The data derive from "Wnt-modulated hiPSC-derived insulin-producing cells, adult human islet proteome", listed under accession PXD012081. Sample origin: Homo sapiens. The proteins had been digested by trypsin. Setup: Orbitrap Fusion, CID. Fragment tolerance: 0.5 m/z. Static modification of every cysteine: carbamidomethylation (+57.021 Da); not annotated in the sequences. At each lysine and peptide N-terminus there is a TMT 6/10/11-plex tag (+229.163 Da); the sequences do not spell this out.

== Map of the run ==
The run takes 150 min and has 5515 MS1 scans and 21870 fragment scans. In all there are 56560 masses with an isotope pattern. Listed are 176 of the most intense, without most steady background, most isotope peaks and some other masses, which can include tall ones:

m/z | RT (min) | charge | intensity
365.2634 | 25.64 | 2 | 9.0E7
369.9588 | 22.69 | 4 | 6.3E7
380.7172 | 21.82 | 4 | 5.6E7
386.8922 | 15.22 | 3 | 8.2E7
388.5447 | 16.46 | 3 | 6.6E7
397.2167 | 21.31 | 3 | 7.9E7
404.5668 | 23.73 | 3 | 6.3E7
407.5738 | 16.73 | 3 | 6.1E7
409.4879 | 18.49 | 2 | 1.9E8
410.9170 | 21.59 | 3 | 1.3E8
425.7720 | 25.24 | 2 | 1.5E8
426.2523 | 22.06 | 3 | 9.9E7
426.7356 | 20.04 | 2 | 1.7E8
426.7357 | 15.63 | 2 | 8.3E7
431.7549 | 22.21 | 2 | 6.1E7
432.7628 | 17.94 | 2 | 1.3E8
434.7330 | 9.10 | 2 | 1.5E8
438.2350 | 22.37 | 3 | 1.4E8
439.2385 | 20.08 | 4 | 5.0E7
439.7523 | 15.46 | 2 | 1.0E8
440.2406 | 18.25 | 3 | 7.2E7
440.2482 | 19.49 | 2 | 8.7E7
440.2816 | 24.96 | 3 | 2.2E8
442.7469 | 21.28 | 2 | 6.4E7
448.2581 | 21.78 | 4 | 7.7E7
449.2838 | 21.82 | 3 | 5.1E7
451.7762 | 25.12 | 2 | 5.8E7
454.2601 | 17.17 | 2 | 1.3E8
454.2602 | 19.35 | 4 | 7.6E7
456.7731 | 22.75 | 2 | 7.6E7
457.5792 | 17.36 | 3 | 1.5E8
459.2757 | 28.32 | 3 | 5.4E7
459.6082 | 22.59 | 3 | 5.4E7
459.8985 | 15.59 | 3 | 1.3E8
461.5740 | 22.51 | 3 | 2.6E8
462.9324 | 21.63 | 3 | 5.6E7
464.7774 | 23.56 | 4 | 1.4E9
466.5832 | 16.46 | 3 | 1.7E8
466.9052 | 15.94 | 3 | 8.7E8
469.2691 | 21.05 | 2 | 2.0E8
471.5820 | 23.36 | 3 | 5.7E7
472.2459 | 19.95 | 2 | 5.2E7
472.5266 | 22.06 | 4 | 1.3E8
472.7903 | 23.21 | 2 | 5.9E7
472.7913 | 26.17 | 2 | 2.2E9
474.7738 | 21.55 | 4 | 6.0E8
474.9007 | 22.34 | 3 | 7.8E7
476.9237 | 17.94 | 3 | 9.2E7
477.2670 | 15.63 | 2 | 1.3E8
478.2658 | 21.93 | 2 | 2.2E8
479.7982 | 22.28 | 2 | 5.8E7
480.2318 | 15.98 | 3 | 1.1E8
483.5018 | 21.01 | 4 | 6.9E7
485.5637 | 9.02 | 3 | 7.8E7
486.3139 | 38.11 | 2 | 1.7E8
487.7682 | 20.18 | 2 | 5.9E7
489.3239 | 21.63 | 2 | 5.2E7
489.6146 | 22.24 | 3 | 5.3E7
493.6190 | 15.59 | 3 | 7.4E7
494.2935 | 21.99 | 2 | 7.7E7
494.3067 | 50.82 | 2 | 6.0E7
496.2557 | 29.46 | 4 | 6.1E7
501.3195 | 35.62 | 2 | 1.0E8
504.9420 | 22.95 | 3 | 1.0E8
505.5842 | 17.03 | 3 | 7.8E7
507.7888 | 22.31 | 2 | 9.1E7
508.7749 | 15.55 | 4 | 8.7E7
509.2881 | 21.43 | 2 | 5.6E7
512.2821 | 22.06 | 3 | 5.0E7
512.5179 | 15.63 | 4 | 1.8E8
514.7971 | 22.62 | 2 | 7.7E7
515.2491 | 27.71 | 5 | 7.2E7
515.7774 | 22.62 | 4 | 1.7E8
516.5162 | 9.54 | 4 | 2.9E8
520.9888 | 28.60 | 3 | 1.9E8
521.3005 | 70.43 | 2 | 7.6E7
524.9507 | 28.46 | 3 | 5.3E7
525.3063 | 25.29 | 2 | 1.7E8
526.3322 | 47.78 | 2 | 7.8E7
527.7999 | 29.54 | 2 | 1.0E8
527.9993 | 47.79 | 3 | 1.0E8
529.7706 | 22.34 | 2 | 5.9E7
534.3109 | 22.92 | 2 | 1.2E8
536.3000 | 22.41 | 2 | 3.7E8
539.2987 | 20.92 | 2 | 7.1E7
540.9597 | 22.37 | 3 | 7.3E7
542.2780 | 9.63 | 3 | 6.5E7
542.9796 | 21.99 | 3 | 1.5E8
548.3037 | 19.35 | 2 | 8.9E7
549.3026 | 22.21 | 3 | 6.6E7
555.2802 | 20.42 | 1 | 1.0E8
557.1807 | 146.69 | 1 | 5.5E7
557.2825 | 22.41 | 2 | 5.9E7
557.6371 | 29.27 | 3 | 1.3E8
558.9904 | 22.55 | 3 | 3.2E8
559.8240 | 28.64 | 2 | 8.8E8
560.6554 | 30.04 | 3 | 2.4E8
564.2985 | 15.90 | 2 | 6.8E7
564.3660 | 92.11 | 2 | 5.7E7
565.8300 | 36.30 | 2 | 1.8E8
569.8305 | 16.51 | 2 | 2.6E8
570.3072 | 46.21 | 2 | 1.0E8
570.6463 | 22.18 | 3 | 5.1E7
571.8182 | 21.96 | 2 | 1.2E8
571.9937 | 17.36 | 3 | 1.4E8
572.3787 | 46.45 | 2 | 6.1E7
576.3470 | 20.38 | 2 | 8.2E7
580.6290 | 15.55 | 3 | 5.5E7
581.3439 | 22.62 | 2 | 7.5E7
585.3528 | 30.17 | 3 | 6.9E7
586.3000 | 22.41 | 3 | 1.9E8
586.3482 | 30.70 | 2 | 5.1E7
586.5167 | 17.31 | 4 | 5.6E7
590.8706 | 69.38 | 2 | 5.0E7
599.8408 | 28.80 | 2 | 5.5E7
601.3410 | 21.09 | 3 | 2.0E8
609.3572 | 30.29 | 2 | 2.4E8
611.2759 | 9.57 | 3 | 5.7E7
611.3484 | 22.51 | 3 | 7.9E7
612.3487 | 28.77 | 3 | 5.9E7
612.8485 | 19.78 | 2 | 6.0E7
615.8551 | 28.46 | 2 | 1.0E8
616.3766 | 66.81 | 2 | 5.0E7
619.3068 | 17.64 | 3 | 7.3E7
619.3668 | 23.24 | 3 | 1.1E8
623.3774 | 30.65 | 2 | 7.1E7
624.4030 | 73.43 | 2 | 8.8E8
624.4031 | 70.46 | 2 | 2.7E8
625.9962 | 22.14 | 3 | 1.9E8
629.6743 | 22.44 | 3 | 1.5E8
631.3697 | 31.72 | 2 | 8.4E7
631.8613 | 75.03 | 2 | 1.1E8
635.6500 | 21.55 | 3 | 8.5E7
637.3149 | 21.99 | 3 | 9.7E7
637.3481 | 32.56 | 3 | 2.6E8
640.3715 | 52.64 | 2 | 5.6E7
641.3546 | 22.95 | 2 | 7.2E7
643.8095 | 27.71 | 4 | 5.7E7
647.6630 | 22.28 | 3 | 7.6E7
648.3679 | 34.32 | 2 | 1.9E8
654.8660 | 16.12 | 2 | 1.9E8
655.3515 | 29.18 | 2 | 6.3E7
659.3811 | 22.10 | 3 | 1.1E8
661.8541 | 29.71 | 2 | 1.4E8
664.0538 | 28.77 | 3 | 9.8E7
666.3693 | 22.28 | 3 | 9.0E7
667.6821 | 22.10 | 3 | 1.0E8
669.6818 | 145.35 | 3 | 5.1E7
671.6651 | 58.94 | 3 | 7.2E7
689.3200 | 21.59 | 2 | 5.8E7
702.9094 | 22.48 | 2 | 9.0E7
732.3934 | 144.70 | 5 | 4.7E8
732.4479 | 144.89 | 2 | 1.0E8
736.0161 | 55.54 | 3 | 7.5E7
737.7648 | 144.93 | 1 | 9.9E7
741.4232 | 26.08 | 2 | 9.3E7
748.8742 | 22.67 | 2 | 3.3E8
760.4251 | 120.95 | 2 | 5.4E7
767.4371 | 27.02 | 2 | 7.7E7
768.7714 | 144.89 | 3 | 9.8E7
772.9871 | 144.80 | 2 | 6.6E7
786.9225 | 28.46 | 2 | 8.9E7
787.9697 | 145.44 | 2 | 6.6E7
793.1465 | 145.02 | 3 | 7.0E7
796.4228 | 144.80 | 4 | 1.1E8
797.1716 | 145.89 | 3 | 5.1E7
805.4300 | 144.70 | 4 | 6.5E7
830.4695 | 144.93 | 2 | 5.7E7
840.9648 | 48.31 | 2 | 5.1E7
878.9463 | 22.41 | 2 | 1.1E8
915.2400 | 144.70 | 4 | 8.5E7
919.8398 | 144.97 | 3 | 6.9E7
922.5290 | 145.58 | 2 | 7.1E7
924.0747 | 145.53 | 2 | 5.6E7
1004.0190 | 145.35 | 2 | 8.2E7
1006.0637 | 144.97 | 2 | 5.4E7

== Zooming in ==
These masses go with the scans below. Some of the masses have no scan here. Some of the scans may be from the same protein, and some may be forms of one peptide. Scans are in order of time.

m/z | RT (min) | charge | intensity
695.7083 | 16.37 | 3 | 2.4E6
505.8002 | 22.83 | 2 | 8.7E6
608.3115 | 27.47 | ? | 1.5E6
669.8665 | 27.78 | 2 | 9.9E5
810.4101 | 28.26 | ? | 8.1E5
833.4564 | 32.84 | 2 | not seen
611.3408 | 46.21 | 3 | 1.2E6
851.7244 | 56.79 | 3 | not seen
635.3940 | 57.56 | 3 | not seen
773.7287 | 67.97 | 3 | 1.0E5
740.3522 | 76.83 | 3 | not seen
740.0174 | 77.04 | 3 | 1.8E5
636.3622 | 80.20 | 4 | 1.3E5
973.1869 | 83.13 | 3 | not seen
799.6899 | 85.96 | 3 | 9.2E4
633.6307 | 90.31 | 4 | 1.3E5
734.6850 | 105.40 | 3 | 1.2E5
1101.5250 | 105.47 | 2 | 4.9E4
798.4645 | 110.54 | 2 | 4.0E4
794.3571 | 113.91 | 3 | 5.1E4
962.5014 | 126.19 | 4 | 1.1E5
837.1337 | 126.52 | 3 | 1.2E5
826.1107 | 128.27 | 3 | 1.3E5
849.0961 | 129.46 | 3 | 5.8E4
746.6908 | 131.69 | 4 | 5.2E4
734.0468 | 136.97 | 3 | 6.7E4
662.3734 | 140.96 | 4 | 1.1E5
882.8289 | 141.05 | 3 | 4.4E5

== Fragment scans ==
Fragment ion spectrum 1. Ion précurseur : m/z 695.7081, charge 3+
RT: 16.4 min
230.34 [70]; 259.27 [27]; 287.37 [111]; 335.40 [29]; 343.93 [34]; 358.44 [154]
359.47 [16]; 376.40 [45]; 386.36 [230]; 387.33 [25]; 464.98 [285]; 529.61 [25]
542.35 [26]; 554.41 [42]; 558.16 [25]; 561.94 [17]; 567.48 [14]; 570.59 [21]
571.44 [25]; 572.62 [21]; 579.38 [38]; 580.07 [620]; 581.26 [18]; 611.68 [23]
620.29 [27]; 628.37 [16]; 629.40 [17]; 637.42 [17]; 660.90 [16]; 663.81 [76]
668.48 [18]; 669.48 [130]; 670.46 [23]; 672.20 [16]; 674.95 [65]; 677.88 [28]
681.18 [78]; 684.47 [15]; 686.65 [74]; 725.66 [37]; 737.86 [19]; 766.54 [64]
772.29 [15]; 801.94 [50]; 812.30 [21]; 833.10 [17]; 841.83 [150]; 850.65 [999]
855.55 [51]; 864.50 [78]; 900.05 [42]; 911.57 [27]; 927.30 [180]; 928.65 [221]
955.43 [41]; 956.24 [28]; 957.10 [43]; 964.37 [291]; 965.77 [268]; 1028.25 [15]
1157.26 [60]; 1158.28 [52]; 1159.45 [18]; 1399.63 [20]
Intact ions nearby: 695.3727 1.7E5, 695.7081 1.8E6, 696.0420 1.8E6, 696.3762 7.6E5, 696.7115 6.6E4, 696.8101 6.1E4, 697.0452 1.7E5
Sequence: GVPAGNSDTEGGQPGRK
Assignment confidence: 99%
Explained peaks:
ion	m/z
y1 +K	376.40
y4 +PGR	686.65
y4++	343.93
y7 +GGQ	928.65
y9++ +TE	580.07
y11++ +SD	681.18
y13++ +GN	766.54
y14++ +A	801.94
y15++ +P	850.65
y16++ +V	900.05
b1 +G	287.37
b2 +V	386.36
b4 +PA	554.41
b6 +GN	725.66
b8 +SD	927.30
b10++ +TE	579.38
b16++	855.55
y4-NH3	669.48
y7-NH3	911.57
a1	259.27
a2 or y1-H2O	358.44
y15-H2O++ or y15-NH3++	841.83
b2 13C	387.33
y4-NH3 13C	670.46

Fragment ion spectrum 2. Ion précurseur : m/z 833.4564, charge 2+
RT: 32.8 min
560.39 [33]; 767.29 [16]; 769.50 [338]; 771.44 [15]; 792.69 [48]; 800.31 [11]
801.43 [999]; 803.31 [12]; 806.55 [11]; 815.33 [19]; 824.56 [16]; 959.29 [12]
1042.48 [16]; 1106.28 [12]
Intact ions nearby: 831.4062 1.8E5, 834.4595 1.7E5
Sequence: M[Oxidation]LQNVQM[Oxidation]PSK
Assignment confidence: 60%
Explained peaks:
ion	m/z
y3 +PSK	560.39

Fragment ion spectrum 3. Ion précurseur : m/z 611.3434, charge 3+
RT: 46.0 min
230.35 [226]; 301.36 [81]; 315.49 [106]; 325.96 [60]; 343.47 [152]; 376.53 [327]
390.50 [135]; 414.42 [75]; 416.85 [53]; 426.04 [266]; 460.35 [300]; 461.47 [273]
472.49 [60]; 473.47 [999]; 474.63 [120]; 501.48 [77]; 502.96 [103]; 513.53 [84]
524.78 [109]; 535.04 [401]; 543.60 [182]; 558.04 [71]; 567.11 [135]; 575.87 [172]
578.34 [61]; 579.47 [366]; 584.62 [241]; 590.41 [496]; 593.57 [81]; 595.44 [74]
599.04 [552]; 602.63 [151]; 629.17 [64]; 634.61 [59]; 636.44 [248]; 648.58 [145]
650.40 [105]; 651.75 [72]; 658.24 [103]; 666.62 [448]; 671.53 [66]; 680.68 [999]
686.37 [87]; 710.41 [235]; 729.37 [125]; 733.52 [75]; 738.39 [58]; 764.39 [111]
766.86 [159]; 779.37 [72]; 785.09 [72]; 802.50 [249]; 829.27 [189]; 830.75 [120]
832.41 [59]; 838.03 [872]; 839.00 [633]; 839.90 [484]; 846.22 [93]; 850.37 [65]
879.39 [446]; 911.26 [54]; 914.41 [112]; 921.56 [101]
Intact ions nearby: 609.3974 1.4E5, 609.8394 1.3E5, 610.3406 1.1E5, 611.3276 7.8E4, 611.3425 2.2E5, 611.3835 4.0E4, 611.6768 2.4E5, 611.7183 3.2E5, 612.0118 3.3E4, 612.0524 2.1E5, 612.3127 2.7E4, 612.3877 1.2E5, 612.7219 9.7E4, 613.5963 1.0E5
Sequence: GILHEAAM[Oxidation]QYPK
Assignment confidence: 99%
Explained peaks:
ion	m/z
y1 +K	376.53
y2 +P	473.47
y3 +Y	636.44
b3 +GIL	513.53
b4 +H	650.40
b4++	325.96
b5++ +E	390.50
b6++ +A	426.04
b7 +A	921.56
b8++ +M[Oxidation]	535.04
b9++ +Q	599.04
b10++ +Y	680.68
b11++ +P	729.37
b6-H2O++	416.85
b10-H2O++	671.53
y2 13C	474.63

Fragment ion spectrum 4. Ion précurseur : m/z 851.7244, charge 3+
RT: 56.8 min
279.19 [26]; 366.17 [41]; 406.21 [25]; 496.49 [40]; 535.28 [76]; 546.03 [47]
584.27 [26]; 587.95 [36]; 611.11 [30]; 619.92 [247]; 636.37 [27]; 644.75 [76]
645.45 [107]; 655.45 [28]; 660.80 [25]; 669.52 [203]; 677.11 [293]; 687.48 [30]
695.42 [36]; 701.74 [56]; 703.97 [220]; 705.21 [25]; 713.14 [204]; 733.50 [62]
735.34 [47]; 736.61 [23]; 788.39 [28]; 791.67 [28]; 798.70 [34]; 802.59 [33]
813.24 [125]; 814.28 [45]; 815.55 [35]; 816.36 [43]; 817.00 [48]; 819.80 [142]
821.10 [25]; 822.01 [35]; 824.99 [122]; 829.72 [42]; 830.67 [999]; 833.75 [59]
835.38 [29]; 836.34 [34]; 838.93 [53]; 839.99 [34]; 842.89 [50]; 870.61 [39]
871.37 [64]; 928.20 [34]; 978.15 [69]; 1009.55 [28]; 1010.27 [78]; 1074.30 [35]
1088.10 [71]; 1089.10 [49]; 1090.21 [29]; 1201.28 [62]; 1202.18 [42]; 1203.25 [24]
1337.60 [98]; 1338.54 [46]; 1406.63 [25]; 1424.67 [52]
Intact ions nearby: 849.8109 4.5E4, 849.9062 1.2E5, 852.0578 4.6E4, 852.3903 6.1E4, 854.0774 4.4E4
Sequence: RIQNYSVM[Oxidation]DICDYDESSGR
Assignment confidence: 99%
Explained peaks:
ion	m/z
y4	406.21
y5 +E	535.28
y7 +YD	813.24
y8 +D	928.20
y10 +IC	1201.28
y14++	824.99
b9++	677.11
b10++ +I	733.50
y7 13C	814.28
y10 13C	1202.18

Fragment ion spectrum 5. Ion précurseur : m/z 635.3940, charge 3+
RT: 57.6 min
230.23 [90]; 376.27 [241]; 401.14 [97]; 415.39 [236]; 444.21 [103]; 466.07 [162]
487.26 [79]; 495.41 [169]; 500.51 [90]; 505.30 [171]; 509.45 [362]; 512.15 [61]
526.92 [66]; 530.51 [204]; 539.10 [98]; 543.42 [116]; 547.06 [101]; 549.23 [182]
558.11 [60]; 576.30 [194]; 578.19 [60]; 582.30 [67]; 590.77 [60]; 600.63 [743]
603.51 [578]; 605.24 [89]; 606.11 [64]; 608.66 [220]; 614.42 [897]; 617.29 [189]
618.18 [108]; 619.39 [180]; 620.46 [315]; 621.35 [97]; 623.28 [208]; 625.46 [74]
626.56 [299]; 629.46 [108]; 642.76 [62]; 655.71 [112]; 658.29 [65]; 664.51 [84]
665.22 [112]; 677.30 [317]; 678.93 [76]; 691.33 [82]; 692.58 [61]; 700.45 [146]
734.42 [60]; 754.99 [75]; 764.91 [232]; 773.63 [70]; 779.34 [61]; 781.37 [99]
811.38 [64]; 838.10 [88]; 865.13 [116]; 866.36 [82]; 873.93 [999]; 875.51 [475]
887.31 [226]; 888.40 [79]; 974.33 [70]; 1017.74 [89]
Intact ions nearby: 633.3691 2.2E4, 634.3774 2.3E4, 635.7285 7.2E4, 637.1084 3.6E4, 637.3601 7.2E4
Sequence: LKETSPLTAEK
Assignment confidence: 99%
Explained peaks:
ion	m/z
y1 +K	376.27
y2 +E	505.30
y3 +A	576.30
y4 +T	677.30
y6++ +PL	444.21
y10++	781.37
b3++ +LKE	415.39
b5++ +TS	509.45
b7++ +PL	614.42
b10++ +TAE	764.91
y2-H2O	487.26
b5-H2O++	500.51
b2 or b9++	700.45
parent-H2O+++	629.46

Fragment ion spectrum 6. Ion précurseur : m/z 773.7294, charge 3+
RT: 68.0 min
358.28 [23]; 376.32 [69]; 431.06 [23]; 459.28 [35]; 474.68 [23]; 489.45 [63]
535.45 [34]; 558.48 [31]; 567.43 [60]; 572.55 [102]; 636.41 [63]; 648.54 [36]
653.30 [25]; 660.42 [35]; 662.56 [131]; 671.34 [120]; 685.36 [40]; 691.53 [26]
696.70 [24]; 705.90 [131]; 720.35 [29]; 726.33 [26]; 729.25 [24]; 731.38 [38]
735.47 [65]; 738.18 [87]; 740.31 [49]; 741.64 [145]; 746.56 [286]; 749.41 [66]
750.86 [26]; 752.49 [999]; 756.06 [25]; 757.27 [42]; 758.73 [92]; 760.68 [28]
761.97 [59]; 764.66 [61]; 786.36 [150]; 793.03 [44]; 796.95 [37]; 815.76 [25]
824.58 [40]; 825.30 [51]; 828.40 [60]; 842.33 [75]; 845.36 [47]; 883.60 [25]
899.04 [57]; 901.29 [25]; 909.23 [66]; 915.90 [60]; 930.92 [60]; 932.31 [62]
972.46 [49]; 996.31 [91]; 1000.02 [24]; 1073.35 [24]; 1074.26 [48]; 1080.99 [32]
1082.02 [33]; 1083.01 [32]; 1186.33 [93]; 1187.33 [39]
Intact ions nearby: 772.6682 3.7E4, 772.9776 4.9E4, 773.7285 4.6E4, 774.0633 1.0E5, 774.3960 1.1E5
Sequence: QTPN[Deamidated]DLTGEHSCIM[Oxidation]LK
Assignment confidence: 98%
Explained peaks:
ion	m/z
y1 +K	376.32
y2 +L	489.45
y3 +M[Oxidation]	636.41
y4 +I	749.41
y6 +SC	996.31
y9++ +GEH	660.42
y14++	930.92
b2 +QT	459.28
b4 +PN[Deamidated]	671.34
b5 +D	786.36
b9	1186.33
b10++ +H	662.56
b11++ +S	705.90
b14++ +CIM[Oxidation]	915.90
y11-H2O++ or y11-NH3++	758.73
b9 13C	1187.33

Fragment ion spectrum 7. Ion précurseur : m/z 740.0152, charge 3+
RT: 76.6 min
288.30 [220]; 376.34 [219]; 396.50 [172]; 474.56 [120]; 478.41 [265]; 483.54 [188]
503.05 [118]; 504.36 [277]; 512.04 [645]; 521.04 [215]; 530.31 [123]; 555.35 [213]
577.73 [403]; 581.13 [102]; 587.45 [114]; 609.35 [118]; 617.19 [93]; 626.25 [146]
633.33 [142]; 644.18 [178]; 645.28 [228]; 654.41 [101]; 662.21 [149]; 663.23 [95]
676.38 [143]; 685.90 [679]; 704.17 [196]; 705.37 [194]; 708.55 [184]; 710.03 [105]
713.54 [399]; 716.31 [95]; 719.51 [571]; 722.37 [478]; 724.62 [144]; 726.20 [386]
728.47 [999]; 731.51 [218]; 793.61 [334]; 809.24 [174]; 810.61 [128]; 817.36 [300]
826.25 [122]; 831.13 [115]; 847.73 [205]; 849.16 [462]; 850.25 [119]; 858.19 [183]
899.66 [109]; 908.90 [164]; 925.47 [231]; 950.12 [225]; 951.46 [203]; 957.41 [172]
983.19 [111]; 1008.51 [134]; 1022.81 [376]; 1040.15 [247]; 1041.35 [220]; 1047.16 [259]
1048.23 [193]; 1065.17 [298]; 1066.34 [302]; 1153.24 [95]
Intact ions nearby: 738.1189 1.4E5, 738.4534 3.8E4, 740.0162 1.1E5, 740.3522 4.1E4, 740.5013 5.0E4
Sequence: FTPSM[Oxidation]SSGLDTDTETDLR
Assignment confidence: 99%
Explained peaks:
ion	m/z
y7	849.16
y8 +T	950.12
y9 +D	1065.17
b4	662.21
b5 +M[Oxidation]	809.24
b7 +SS	983.19
b8 +G	1040.15
b9 +L	1153.24
b9++	577.73
b13++	793.61
b17++	1022.81
y7-H2O	831.13
b4-H2O	644.18
y7 13C	850.25

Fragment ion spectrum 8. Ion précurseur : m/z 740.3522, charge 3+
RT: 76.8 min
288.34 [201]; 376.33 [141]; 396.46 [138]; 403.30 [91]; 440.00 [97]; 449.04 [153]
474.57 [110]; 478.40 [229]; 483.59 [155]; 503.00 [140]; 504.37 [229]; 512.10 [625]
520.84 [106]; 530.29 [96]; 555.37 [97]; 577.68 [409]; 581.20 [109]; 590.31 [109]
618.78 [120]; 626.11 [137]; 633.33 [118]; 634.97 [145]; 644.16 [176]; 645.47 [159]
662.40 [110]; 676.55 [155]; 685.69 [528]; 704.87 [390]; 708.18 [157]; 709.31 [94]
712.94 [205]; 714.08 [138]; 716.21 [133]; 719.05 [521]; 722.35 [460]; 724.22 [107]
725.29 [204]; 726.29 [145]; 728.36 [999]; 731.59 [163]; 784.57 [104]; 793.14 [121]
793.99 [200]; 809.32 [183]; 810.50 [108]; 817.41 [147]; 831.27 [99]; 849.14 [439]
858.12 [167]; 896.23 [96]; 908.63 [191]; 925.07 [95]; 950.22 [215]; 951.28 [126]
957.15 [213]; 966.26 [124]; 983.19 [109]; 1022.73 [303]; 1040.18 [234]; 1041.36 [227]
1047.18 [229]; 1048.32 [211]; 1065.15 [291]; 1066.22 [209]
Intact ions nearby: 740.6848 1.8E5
Sequence: FTPSM[Oxidation]SSGLDTDTETDLR isolated at M+1
Assignment confidence: 98%
Explained peaks:
ion	m/z
y5	633.33
y7 +DT	849.14
y8 +T	950.22
y13++	704.87
b5	809.32
b6 +S	896.23
b7 +S	983.19
b9++ +GL	577.68
b10++ +D	634.97
b11++ +T	685.69
b13++ +DT	793.14
b17++	1022.73
y6-H2O	716.21
y7-H2O	831.27
b5 13C	810.50
y8 13C	951.28

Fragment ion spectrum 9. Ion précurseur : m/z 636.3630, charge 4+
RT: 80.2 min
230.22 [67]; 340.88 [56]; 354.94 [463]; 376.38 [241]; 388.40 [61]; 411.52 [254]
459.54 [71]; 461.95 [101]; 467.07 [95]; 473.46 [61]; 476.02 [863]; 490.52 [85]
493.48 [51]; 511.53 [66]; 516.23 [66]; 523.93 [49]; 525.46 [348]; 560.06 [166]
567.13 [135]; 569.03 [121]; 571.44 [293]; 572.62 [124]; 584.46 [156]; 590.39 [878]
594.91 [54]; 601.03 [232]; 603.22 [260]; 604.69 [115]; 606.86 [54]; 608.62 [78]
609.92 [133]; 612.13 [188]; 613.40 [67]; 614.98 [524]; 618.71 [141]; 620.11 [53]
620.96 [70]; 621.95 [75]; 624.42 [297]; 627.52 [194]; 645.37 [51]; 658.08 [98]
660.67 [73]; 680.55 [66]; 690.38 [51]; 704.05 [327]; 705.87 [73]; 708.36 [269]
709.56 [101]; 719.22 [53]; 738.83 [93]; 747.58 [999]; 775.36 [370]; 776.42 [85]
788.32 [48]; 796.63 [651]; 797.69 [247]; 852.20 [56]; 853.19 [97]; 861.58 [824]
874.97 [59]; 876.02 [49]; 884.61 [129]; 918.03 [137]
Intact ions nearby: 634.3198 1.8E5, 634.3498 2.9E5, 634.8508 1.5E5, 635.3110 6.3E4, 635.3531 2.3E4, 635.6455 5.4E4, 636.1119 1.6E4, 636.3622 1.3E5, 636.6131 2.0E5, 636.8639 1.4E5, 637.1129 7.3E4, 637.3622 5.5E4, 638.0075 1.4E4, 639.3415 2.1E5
Sequence: ILDHLEVSCNKPSTNK
Assignment confidence: 99%
Explained peaks:
ion	m/z
y1 +K	376.38
y2 +N	490.52
y5 +PST	775.36
y5++	388.40
y6++ +K	567.13
y8++ +CN	704.05
y9++ +S	747.58
y11++ +EV	861.58
y12++ +L	918.03
b3 +ILD	571.44
b4 +H	708.36
b4++	354.94
b5++ +L	411.52
b6++ +E	476.02
b7++ +V	525.46
b8++ +S	569.03
b10++ +CN	705.87
b11++ +K	884.61
b11+++	590.39
b8-H2O++	560.06
b3 13C	572.62
y5 13C	776.42

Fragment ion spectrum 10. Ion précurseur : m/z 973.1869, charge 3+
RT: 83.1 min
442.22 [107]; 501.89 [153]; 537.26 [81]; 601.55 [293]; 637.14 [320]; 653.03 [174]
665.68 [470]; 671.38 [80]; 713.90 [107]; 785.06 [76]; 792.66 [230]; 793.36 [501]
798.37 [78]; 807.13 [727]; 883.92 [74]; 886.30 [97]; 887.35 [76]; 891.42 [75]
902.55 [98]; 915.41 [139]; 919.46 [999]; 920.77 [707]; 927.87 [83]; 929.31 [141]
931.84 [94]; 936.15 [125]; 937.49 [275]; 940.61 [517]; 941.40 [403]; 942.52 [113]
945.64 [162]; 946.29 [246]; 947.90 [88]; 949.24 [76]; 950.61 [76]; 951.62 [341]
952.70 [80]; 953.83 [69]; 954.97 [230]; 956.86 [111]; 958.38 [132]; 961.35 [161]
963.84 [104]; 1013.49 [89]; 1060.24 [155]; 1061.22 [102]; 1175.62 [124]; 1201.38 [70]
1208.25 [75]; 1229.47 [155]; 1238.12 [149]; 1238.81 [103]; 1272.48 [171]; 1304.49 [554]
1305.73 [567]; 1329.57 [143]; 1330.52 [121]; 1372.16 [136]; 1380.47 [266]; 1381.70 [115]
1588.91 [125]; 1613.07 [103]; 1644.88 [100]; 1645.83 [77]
Sequence: TGKQEAQAGPWPFSSSQTQPAVR isolated at M+1
Assignment confidence: 98%
Explained peaks:
ion	m/z
y4	442.22
y6 +TQ	671.38
y8 +SQ	886.30
y10 +SS	1060.24
y12 +PF	1304.49
y18++	958.38
b5++	501.89
b6++ +A	537.26
b7 +Q	1201.38
b7++	601.55
b8 +A	1272.48
b8++	637.14
b9 +G	1329.57
b9++	665.68
b10++ +P	713.90
b11++ +W	807.13
b13++ +PF	929.31
b19++	1238.12
b22++ +PAV	1372.16
y14-H2O++	785.06
y19-H2O++	1013.49
y10 13C	1061.22
b9 13C	1330.52

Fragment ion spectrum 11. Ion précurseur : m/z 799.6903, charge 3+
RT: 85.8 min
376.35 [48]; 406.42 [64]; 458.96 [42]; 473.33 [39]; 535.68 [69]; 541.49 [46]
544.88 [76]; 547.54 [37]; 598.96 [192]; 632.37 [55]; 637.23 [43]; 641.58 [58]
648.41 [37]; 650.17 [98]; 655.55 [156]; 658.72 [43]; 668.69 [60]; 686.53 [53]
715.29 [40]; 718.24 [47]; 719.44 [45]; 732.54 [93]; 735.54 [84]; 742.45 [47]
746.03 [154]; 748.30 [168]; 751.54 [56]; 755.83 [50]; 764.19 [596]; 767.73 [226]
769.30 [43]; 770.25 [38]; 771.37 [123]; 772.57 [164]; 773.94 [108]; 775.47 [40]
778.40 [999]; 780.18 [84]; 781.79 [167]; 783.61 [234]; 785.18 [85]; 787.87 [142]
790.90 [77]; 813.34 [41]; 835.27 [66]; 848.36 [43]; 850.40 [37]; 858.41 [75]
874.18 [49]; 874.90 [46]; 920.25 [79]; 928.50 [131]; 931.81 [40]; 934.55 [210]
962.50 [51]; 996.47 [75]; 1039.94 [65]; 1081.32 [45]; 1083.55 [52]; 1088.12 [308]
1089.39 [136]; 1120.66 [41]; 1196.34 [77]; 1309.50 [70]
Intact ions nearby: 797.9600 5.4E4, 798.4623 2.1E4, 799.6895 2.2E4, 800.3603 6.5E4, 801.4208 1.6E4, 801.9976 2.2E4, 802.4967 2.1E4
Compared with scan 4, this peptide measures about 156.10 Da lighter. The peaks in common include that scan's y7 and y8. Moved by the same mass, divided by the ion's charge: scan 4's b9++ to 598.96 (b8++ here), b10++ to 655.55 (b9++ here).
Sequence: IQNYSVM[Oxidation]DICDYDESSGR
Assignment confidence: 99%
Explained peaks:
ion	m/z
y6	650.17
y7 +Y	813.34
y8 +D	928.50
y9 +C	1088.12
y9++	544.88
y11++ +DI	658.72
y12++ +M[Oxidation]	732.54
y13++ +V	781.79
b4	748.30
b5 +S	835.27
b6 +V	934.55
b7 +M[Oxidation]	1081.32
b8 +D	1196.34
b8++	598.96
b9 +I	1309.50
b9++	655.55
b10++ +C	735.54
b13++ +DYD	931.81
b14++ +E	996.47
b15++ +S	1039.94
b16++ +S	1083.55

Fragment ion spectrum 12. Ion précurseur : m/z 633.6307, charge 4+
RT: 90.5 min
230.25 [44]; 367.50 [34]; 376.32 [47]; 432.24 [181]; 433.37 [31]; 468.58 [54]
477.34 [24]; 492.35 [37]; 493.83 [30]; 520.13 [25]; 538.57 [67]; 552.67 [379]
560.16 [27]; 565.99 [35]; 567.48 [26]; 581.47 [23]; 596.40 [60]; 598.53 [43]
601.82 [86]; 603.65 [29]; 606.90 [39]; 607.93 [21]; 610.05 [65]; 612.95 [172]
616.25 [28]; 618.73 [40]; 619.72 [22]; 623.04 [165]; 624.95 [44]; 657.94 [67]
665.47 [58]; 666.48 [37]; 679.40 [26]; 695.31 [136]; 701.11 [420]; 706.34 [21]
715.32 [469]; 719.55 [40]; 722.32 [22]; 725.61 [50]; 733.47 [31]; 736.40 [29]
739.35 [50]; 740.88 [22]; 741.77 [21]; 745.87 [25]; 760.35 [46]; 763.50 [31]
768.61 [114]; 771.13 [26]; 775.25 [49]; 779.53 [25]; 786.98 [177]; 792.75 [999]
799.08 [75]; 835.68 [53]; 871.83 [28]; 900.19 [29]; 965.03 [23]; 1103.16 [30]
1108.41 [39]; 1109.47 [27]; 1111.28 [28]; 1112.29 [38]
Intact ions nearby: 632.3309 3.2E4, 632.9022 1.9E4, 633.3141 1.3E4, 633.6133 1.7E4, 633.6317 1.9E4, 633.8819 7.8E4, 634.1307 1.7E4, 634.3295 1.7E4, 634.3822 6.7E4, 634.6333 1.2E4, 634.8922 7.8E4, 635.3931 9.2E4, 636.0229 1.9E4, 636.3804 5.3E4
Sequence: SDQWKPLNLEEKK
Assignment confidence: 99%
Explained peaks:
ion	m/z
y1 +K	376.32
y2 +K	733.47
y6++	610.05
y8++ +PL	715.32
y11+++ +QWK	701.11
b2 +SD	432.24
b3 +Q	560.16
b9++	771.13
b11++ +EE	900.19
y6-NH3++	601.82
b5++ or y5++	552.67
b2 13C	433.37

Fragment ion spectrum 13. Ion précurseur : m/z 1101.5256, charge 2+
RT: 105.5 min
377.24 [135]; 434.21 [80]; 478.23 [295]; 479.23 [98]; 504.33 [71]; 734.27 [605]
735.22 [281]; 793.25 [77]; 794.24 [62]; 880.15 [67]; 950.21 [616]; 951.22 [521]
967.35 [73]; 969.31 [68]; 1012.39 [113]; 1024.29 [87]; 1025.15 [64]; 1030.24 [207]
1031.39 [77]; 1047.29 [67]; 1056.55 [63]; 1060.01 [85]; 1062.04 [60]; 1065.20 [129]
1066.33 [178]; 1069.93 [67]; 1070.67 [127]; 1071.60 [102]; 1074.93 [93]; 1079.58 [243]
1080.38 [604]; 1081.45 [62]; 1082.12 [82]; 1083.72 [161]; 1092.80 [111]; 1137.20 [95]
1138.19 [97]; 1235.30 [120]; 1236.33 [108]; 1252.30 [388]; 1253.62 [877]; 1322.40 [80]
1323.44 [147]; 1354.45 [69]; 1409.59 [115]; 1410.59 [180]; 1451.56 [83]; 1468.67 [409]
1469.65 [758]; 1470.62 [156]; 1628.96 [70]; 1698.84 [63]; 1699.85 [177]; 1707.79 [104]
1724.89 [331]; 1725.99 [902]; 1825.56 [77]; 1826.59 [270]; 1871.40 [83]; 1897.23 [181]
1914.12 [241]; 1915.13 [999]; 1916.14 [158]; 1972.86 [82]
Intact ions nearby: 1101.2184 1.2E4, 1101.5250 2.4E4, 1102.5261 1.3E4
Against scan 7, the neutral mass is about 15.99 Da lighter. Recurring here: scan 7's y8 and y9. Moved by the same mass: scan 7's b5 to 793.25, b7 to 967.35, b8 to 1024.29.
Sequence: FTPSMSSGLDTDTETDLR
Assignment confidence: 99%
Explained peaks:
ion	m/z
y4	504.33
y6 +TE	734.27
y8 +TD	950.21
y9 +D	1065.20
y11 +GL	1235.30
y12 +S	1322.40
y13 +S	1409.59
y16 +PSM	1724.89
y17 +T	1825.56
b1 +F	377.24
b2 +T	478.23
b5 +PSM	793.25
b7 +SS	967.35
b8 +G	1024.29
b10 +LD	1252.30
b12 +TD	1468.67
b14 +TE	1698.84
y9-H2O	1047.29
y16-NH3	1707.79
parent-H2O++	1092.80
b2 13C	479.23
y6 13C	735.22
b8 13C	1025.15
y11 13C	1236.33

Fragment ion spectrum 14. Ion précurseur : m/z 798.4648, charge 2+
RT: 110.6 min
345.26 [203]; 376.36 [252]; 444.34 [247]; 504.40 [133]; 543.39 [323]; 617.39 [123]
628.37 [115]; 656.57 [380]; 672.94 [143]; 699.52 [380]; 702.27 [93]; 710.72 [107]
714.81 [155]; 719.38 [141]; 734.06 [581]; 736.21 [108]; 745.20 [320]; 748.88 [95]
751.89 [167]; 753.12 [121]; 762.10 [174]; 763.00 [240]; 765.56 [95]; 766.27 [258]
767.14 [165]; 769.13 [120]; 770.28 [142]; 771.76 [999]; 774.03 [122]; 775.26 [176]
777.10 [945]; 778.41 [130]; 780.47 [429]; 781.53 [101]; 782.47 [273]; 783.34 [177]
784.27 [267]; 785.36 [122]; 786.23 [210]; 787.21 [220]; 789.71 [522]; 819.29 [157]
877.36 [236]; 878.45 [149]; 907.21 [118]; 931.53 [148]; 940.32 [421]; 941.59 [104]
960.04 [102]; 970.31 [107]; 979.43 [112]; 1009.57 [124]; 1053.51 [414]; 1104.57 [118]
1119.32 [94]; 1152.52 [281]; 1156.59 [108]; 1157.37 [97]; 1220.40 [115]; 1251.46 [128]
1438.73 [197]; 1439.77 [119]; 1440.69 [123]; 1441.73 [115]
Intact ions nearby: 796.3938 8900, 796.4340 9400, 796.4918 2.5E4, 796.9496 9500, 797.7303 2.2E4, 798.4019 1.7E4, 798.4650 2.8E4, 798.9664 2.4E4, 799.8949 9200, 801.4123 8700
Sequence: DVVLYCLQK
Assignment confidence: 99%
Explained peaks:
ion	m/z
y1 +K	376.36
y2 +Q	504.40
y3 +L	617.39
y5 +YC	940.32
y6 +L	1053.51
y7 +V	1152.52
b1 +D	345.26
b2 +V	444.34
b3 +V	543.39
b4 +L	656.57
b6 +YC	979.43
parent-H2O++	789.71

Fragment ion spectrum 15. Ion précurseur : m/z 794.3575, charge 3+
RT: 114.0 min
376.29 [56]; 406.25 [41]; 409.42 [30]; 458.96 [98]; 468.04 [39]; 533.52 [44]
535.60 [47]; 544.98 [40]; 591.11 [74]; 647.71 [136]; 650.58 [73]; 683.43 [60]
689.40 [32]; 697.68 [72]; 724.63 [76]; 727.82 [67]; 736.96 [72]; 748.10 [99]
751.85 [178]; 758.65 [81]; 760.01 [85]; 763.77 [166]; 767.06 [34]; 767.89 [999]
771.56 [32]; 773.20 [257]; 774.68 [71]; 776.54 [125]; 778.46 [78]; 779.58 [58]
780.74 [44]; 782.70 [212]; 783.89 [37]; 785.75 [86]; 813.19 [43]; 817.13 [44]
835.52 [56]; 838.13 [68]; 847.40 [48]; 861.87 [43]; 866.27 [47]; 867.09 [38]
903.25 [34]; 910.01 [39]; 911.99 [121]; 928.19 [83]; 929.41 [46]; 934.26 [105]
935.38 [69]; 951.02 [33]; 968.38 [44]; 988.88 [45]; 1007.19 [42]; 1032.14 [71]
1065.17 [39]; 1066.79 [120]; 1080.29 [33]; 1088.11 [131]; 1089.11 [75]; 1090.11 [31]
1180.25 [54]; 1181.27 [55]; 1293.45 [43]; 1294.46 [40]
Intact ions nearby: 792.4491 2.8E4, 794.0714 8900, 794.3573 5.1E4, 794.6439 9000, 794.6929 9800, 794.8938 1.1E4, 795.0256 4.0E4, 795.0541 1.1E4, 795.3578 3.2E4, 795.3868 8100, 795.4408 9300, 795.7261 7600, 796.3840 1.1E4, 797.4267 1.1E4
Compared with scan 11, the neutral mass is about 16.00 Da lighter. Recurring here: scan 11's b4, b6, y7, y8 and y9. Shifted by that mass, divided by the ion's charge: that scan's b8 to 1180.25, b9 to 1293.45, b9++ to 647.71.
Sequence: IQNYSVMDICDYDESSGR
Assignment confidence: 90%
Explained peaks:
ion	m/z
y7	813.19
y8 +D	928.19
y9 +C	1088.11
b4	748.10
b6 +SV	934.26
b8 +MD	1180.25
b9 +I	1293.45
b9++	647.71
b12++ +CDY	866.27
b16-H2O++ or b16-NH3++	1066.79
b6 13C	935.38
y9 13C	1089.11
b9 13C	1294.46

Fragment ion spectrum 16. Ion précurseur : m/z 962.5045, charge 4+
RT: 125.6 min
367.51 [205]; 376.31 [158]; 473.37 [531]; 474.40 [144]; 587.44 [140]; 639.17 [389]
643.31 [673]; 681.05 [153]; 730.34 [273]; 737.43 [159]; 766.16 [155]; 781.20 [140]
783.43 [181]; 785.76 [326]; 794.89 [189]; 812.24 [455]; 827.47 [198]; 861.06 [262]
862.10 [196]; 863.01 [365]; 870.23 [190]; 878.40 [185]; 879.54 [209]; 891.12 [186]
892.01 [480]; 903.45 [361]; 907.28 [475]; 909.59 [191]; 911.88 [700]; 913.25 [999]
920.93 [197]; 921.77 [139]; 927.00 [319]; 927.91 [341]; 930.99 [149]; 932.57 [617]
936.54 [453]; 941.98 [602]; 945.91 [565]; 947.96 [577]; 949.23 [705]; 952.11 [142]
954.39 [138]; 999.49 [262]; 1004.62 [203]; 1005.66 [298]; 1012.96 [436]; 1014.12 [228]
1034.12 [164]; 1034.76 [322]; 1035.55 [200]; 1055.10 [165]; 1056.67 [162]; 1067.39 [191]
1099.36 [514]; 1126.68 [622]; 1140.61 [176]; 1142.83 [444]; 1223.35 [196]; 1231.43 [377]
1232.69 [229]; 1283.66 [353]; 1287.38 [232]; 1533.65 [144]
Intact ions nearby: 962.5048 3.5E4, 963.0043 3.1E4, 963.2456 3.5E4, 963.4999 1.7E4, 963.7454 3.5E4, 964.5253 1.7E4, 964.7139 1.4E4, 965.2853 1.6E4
Sequence: KPWYLEECSSTLATTYSSGESYDKK
Assignment confidence: 99%
Explained peaks:
ion	m/z
y1 +K	376.31
y2++ +K	367.51
y13++	947.96
y14++ +L	1004.62
y15++ +T	1055.10
b1 +K	587.44
b10++	870.23
b11++ +T	920.93
b13++ +LA	1012.96
a4	1005.66

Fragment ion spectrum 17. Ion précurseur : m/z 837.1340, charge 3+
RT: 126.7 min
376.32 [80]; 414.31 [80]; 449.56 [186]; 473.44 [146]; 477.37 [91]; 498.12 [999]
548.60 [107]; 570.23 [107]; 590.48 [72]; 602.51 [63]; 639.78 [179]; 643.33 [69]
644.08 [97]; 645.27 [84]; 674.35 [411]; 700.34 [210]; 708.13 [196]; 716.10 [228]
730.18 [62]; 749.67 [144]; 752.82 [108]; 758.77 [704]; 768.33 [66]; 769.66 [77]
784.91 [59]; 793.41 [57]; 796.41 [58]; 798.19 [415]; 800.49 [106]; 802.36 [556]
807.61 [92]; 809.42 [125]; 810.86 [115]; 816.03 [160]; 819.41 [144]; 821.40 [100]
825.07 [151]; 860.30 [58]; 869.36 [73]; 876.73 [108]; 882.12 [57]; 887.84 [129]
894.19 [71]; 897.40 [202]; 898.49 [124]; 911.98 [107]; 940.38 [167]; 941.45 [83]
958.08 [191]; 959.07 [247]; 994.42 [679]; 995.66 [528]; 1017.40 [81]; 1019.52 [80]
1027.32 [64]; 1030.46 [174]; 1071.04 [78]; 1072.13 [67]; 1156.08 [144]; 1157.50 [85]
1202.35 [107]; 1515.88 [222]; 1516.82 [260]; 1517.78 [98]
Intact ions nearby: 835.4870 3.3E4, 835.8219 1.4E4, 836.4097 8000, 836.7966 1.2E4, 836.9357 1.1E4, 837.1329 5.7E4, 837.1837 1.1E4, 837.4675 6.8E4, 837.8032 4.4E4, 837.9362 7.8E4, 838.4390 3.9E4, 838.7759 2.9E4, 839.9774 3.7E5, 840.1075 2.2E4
Sequence: ALPEQTASEEETPPPLLTK
Assignment confidence: 99%
Explained peaks:
ion	m/z
y1 +K	376.32
y2 +T	477.37
y3 +L	590.48
y5 +PL	800.49
y6 +P	897.40
y7 +P	994.42
y7++	498.12
y13++	821.40
b2 +AL	414.31
b5 +PEQ	768.33
b6 +T	869.36
b7 +A	940.38
b8 +S	1027.32
b10++ +EE	643.33
b11++ +E	708.13
b12++ +T	758.77
b17++	1017.40
b13-H2O++	798.19
y6 13C	898.49
b7 13C	941.45

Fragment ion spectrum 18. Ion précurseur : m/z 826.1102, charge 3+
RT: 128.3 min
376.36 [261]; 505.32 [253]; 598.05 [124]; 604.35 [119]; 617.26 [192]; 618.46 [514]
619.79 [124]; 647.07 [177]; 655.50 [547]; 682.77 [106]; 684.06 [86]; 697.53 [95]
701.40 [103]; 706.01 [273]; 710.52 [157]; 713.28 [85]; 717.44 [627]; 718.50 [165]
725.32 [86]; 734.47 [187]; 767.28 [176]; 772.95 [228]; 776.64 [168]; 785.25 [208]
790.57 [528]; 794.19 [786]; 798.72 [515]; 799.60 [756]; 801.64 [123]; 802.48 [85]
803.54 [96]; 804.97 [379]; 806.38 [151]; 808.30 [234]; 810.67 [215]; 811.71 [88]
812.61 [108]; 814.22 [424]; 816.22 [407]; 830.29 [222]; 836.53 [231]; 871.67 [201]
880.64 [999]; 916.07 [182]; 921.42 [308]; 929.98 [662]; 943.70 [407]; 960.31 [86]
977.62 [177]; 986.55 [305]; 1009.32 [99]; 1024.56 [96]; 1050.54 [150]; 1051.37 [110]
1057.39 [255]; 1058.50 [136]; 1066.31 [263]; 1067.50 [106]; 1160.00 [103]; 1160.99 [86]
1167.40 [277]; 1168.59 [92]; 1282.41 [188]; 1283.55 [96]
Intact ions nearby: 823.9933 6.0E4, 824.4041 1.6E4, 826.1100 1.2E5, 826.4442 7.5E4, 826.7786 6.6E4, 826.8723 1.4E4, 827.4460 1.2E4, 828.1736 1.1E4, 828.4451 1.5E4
Sequence: DCVLIINHDTGEYVLEK
Assignment confidence: 99%
Explained peaks:
ion	m/z
y1 +K	376.36
y3 +LE	618.46
y10++	710.52
y11++ +N	767.28
b3 +DCV	604.35
b5 +LI	830.29
b6 +I	943.70
b8++ +NH	598.05
b9++ +D	655.50
b10++ +T	706.01
b11++ +G	734.47
b12++ +E	798.72
b14++ +YV	929.98
y2 or b2	505.32
y4 or b4	717.44
b13-H2O++ or y13-H2O++	871.67
b15-H2O++ or y15-H2O++	977.62
y15++ or b15++	986.55

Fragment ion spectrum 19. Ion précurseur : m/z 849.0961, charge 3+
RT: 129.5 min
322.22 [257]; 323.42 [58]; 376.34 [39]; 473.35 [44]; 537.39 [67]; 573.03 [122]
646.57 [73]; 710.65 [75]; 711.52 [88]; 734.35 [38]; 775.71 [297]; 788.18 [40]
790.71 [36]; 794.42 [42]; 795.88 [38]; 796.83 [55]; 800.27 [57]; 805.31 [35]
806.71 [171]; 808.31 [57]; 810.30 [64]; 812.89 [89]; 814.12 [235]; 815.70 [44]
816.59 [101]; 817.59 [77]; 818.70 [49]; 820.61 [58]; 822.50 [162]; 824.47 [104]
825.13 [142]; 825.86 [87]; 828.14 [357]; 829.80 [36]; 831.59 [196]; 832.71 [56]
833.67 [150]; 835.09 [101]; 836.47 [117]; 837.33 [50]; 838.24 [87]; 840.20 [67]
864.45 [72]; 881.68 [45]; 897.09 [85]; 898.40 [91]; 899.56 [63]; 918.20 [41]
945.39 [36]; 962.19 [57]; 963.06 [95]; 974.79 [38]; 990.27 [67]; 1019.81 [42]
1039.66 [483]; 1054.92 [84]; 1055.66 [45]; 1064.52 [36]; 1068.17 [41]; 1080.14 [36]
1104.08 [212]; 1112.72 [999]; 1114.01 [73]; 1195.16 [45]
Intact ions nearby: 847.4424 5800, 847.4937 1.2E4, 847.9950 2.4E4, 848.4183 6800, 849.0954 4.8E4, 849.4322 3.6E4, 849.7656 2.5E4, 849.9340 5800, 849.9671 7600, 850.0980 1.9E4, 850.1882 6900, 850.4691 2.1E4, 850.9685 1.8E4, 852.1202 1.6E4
Sequence: DKNEQAFEEVFQNAN[Deamidated]FR
Assignment confidence: 90%
Alternatives: DKNEQAFEEVFQN[Deamidated]ANFR (prob. 5%)
Explained peaks (top candidate):
ion	m/z
y2 +FR	322.22
b3 +DKN	816.59
b4++ +E	473.35
b6++ +QA	573.03
b9++ +FEE	775.71
b10++ +V	825.13
b11++ +F	898.40
b13++ +QN	1019.81
b14++ +A	1054.92
b15++ +N[Deamidated]	1112.72

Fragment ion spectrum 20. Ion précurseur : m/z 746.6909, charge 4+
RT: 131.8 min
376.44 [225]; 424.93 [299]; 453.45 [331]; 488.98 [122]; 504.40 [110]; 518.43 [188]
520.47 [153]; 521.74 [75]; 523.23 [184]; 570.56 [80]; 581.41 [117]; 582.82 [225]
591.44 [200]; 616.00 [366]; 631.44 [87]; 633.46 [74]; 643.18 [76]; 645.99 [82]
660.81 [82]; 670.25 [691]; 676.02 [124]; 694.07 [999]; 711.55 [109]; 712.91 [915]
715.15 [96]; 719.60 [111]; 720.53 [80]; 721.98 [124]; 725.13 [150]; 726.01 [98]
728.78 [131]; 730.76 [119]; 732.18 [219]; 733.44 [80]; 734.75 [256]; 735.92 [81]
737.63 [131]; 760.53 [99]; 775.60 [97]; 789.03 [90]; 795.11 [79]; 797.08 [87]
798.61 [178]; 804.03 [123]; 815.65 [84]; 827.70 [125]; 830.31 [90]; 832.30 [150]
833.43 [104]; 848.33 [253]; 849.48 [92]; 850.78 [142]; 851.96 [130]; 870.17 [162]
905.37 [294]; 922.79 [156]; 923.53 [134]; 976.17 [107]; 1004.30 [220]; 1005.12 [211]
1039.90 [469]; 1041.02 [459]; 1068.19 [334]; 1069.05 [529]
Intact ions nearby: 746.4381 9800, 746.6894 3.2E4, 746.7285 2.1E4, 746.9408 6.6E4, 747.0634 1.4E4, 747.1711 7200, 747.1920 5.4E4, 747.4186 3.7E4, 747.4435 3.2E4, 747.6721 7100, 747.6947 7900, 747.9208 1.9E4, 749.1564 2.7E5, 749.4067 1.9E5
Sequence: SKKYPLLLDVYAGPCSQK
Assignment confidence: 99%
Explained peaks:
ion	m/z
y2 +QK	504.40
y3 +S	591.44
y5 +PC	848.33
y5++	424.93
y6 +G	905.37
y6++	453.45
y7++ +A	488.98
b10+++	616.00
b11+++ +Y	670.25
b12++ +A	1039.90
b12+++	694.07
b13++ +G	1069.05
b13+++	712.91
y1 or y4++	376.44
y5 13C	849.48

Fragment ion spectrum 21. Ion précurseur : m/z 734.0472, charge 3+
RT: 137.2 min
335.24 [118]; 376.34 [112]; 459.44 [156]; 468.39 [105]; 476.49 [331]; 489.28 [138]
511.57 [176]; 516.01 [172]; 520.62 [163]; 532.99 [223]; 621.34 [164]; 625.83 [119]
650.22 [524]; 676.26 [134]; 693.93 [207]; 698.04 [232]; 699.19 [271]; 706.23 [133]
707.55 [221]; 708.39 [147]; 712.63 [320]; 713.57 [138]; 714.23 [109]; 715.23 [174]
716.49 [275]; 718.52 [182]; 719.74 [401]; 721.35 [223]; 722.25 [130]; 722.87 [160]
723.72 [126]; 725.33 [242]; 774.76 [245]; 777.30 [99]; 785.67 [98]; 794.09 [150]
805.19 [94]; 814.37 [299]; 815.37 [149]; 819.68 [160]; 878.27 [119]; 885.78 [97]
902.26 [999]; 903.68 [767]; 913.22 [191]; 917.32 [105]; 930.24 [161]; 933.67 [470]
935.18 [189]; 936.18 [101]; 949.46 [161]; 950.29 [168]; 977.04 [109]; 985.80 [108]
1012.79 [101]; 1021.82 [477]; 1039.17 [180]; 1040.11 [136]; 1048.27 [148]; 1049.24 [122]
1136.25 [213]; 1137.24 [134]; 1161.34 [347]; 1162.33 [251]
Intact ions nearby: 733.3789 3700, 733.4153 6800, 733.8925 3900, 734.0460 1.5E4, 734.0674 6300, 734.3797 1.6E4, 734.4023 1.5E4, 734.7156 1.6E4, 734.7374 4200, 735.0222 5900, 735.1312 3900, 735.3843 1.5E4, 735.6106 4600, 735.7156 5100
Sequence: FEVNN[Deamidated]TILHPEIVECR
Assignment confidence: 75%
Alternatives: FEVN[Deamidated]NTILHPEIVECR (prob. 15%)
Explained peaks (top candidate):
ion	m/z
y5	676.26
y6 +E	805.19
y7 +P	902.26
y8 +H	1039.17
b6	935.18
b7 +I	1048.27
b8 +L	1161.34
b9++ +H	650.22
b14++	933.67
b6 13C	936.18
y8 13C	1040.11
b7 13C	1049.24
b8 13C	1162.33

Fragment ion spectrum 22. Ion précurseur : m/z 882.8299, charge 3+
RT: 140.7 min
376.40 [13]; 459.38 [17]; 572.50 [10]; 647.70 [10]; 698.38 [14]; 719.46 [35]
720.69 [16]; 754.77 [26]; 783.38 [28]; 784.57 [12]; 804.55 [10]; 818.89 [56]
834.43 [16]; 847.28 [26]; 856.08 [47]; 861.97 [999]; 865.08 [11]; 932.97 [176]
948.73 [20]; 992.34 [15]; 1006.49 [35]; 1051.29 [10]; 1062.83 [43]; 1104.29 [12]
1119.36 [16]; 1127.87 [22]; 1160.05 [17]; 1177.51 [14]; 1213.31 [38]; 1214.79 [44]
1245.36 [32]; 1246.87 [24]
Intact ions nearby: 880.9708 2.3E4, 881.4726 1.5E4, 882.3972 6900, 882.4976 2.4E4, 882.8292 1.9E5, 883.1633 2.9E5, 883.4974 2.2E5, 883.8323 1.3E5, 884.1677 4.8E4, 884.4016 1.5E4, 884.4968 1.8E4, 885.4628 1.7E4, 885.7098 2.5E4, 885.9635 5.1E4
Sequence: VQTERPQPQTLQLDFLM[Oxidation]K
Assignment confidence: 99%
Explained peaks:
ion	m/z
y4	783.38
b11++	754.77
b12++ +Q	818.89
b14++ +LD	932.97
b15++ +F	1006.49
b16++ +L	1062.83
y4 13C	784.57

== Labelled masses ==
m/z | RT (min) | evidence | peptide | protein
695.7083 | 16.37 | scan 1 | GVPAGNSDTEGGQPGRK | ACIN1
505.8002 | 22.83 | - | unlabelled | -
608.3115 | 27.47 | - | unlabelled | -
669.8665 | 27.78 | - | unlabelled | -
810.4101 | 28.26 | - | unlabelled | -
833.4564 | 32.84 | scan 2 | M[Oxidation]LQNVQM[Oxidation]PSK (uncertain) | DPP4, if the peptide is right
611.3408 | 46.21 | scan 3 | GILHEAAM[Oxidation]QYPK | DOCK9
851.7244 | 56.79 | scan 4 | RIQNYSVM[Oxidation]DICDYDESSGR | DPP4
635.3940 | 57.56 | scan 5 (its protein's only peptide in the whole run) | LKETSPLTAEK | CCND2 (rests on one peptide)
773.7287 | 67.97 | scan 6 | QTPN[Deamidated]DLTGEHSCIM[Oxidation]LK | NAT10
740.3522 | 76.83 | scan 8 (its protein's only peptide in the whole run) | FTPSM[Oxidation]SSGLDTDTETDLR isolated at M+1 | CCNL2 (rests on one peptide)
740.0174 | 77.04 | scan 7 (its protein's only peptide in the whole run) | FTPSM[Oxidation]SSGLDTDTETDLR | CCNL2 (rests on one peptide)
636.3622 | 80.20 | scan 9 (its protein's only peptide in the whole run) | ILDHLEVSCNKPSTNK | HAUS6 (rests on one peptide)
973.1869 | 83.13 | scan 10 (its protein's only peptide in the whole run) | TGKQEAQAGPWPFSSSQTQPAVR isolated at M+1 | DAB2 (rests on one peptide)
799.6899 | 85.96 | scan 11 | IQNYSVM[Oxidation]DICDYDESSGR | DPP4
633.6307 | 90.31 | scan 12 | SDQWKPLNLEEKK | EIF4G1
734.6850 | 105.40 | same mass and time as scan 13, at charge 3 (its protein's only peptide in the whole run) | FTPSMSSGLDTDTETDLR | CCNL2 (rests on one peptide)
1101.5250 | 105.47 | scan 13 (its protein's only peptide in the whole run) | FTPSMSSGLDTDTETDLR | CCNL2 (rests on one peptide)
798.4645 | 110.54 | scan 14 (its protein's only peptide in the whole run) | DVVLYCLQK | BCORL1 (rests on one peptide)
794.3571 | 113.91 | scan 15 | IQNYSVMDICDYDESSGR | DPP4
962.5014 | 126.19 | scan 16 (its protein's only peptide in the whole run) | KPWYLEECSSTLATTYSSGESYDKK | PCSK5 (rests on one peptide)
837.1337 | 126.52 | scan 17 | ALPEQTASEEETPPPLLTK | ACIN1
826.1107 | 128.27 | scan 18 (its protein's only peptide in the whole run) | DCVLIINHDTGEYVLEK | EAF1 (rests on one peptide)
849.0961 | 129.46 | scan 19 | DKNEQAFEEVFQNAN[Deamidated]FR (site uncertain) | RPA1
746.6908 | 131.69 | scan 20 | SKKYPLLLDVYAGPCSQK | DPP4
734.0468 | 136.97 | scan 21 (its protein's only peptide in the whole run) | FEVNN[Deamidated]TILHPEIVECR (site uncertain) | PEPD (rests on one peptide)
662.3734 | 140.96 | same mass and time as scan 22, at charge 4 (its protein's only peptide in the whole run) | VQTERPQPQTLQLDFLM[Oxidation]K | DCTN6 (rests on one peptide)
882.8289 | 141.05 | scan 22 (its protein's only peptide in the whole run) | VQTERPQPQTLQLDFLM[Oxidation]K | DCTN6 (rests on one peptide)

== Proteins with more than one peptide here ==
- Scans 1 and 17: 2 peptides of Apoptotic chromatin condensation inducer in the nucleus (ACIN1, Q9UKV3). These scans cover residues 403-421 and 832-848 of its 1341 residues.
- Scans 4, 11, 15 and 20: 3 peptides of Dipeptidyl peptidase 4 (DPP4, P27487). These scans cover residues 318-336 and 537-554 of its 766 residues. Scan 2 may belong here too.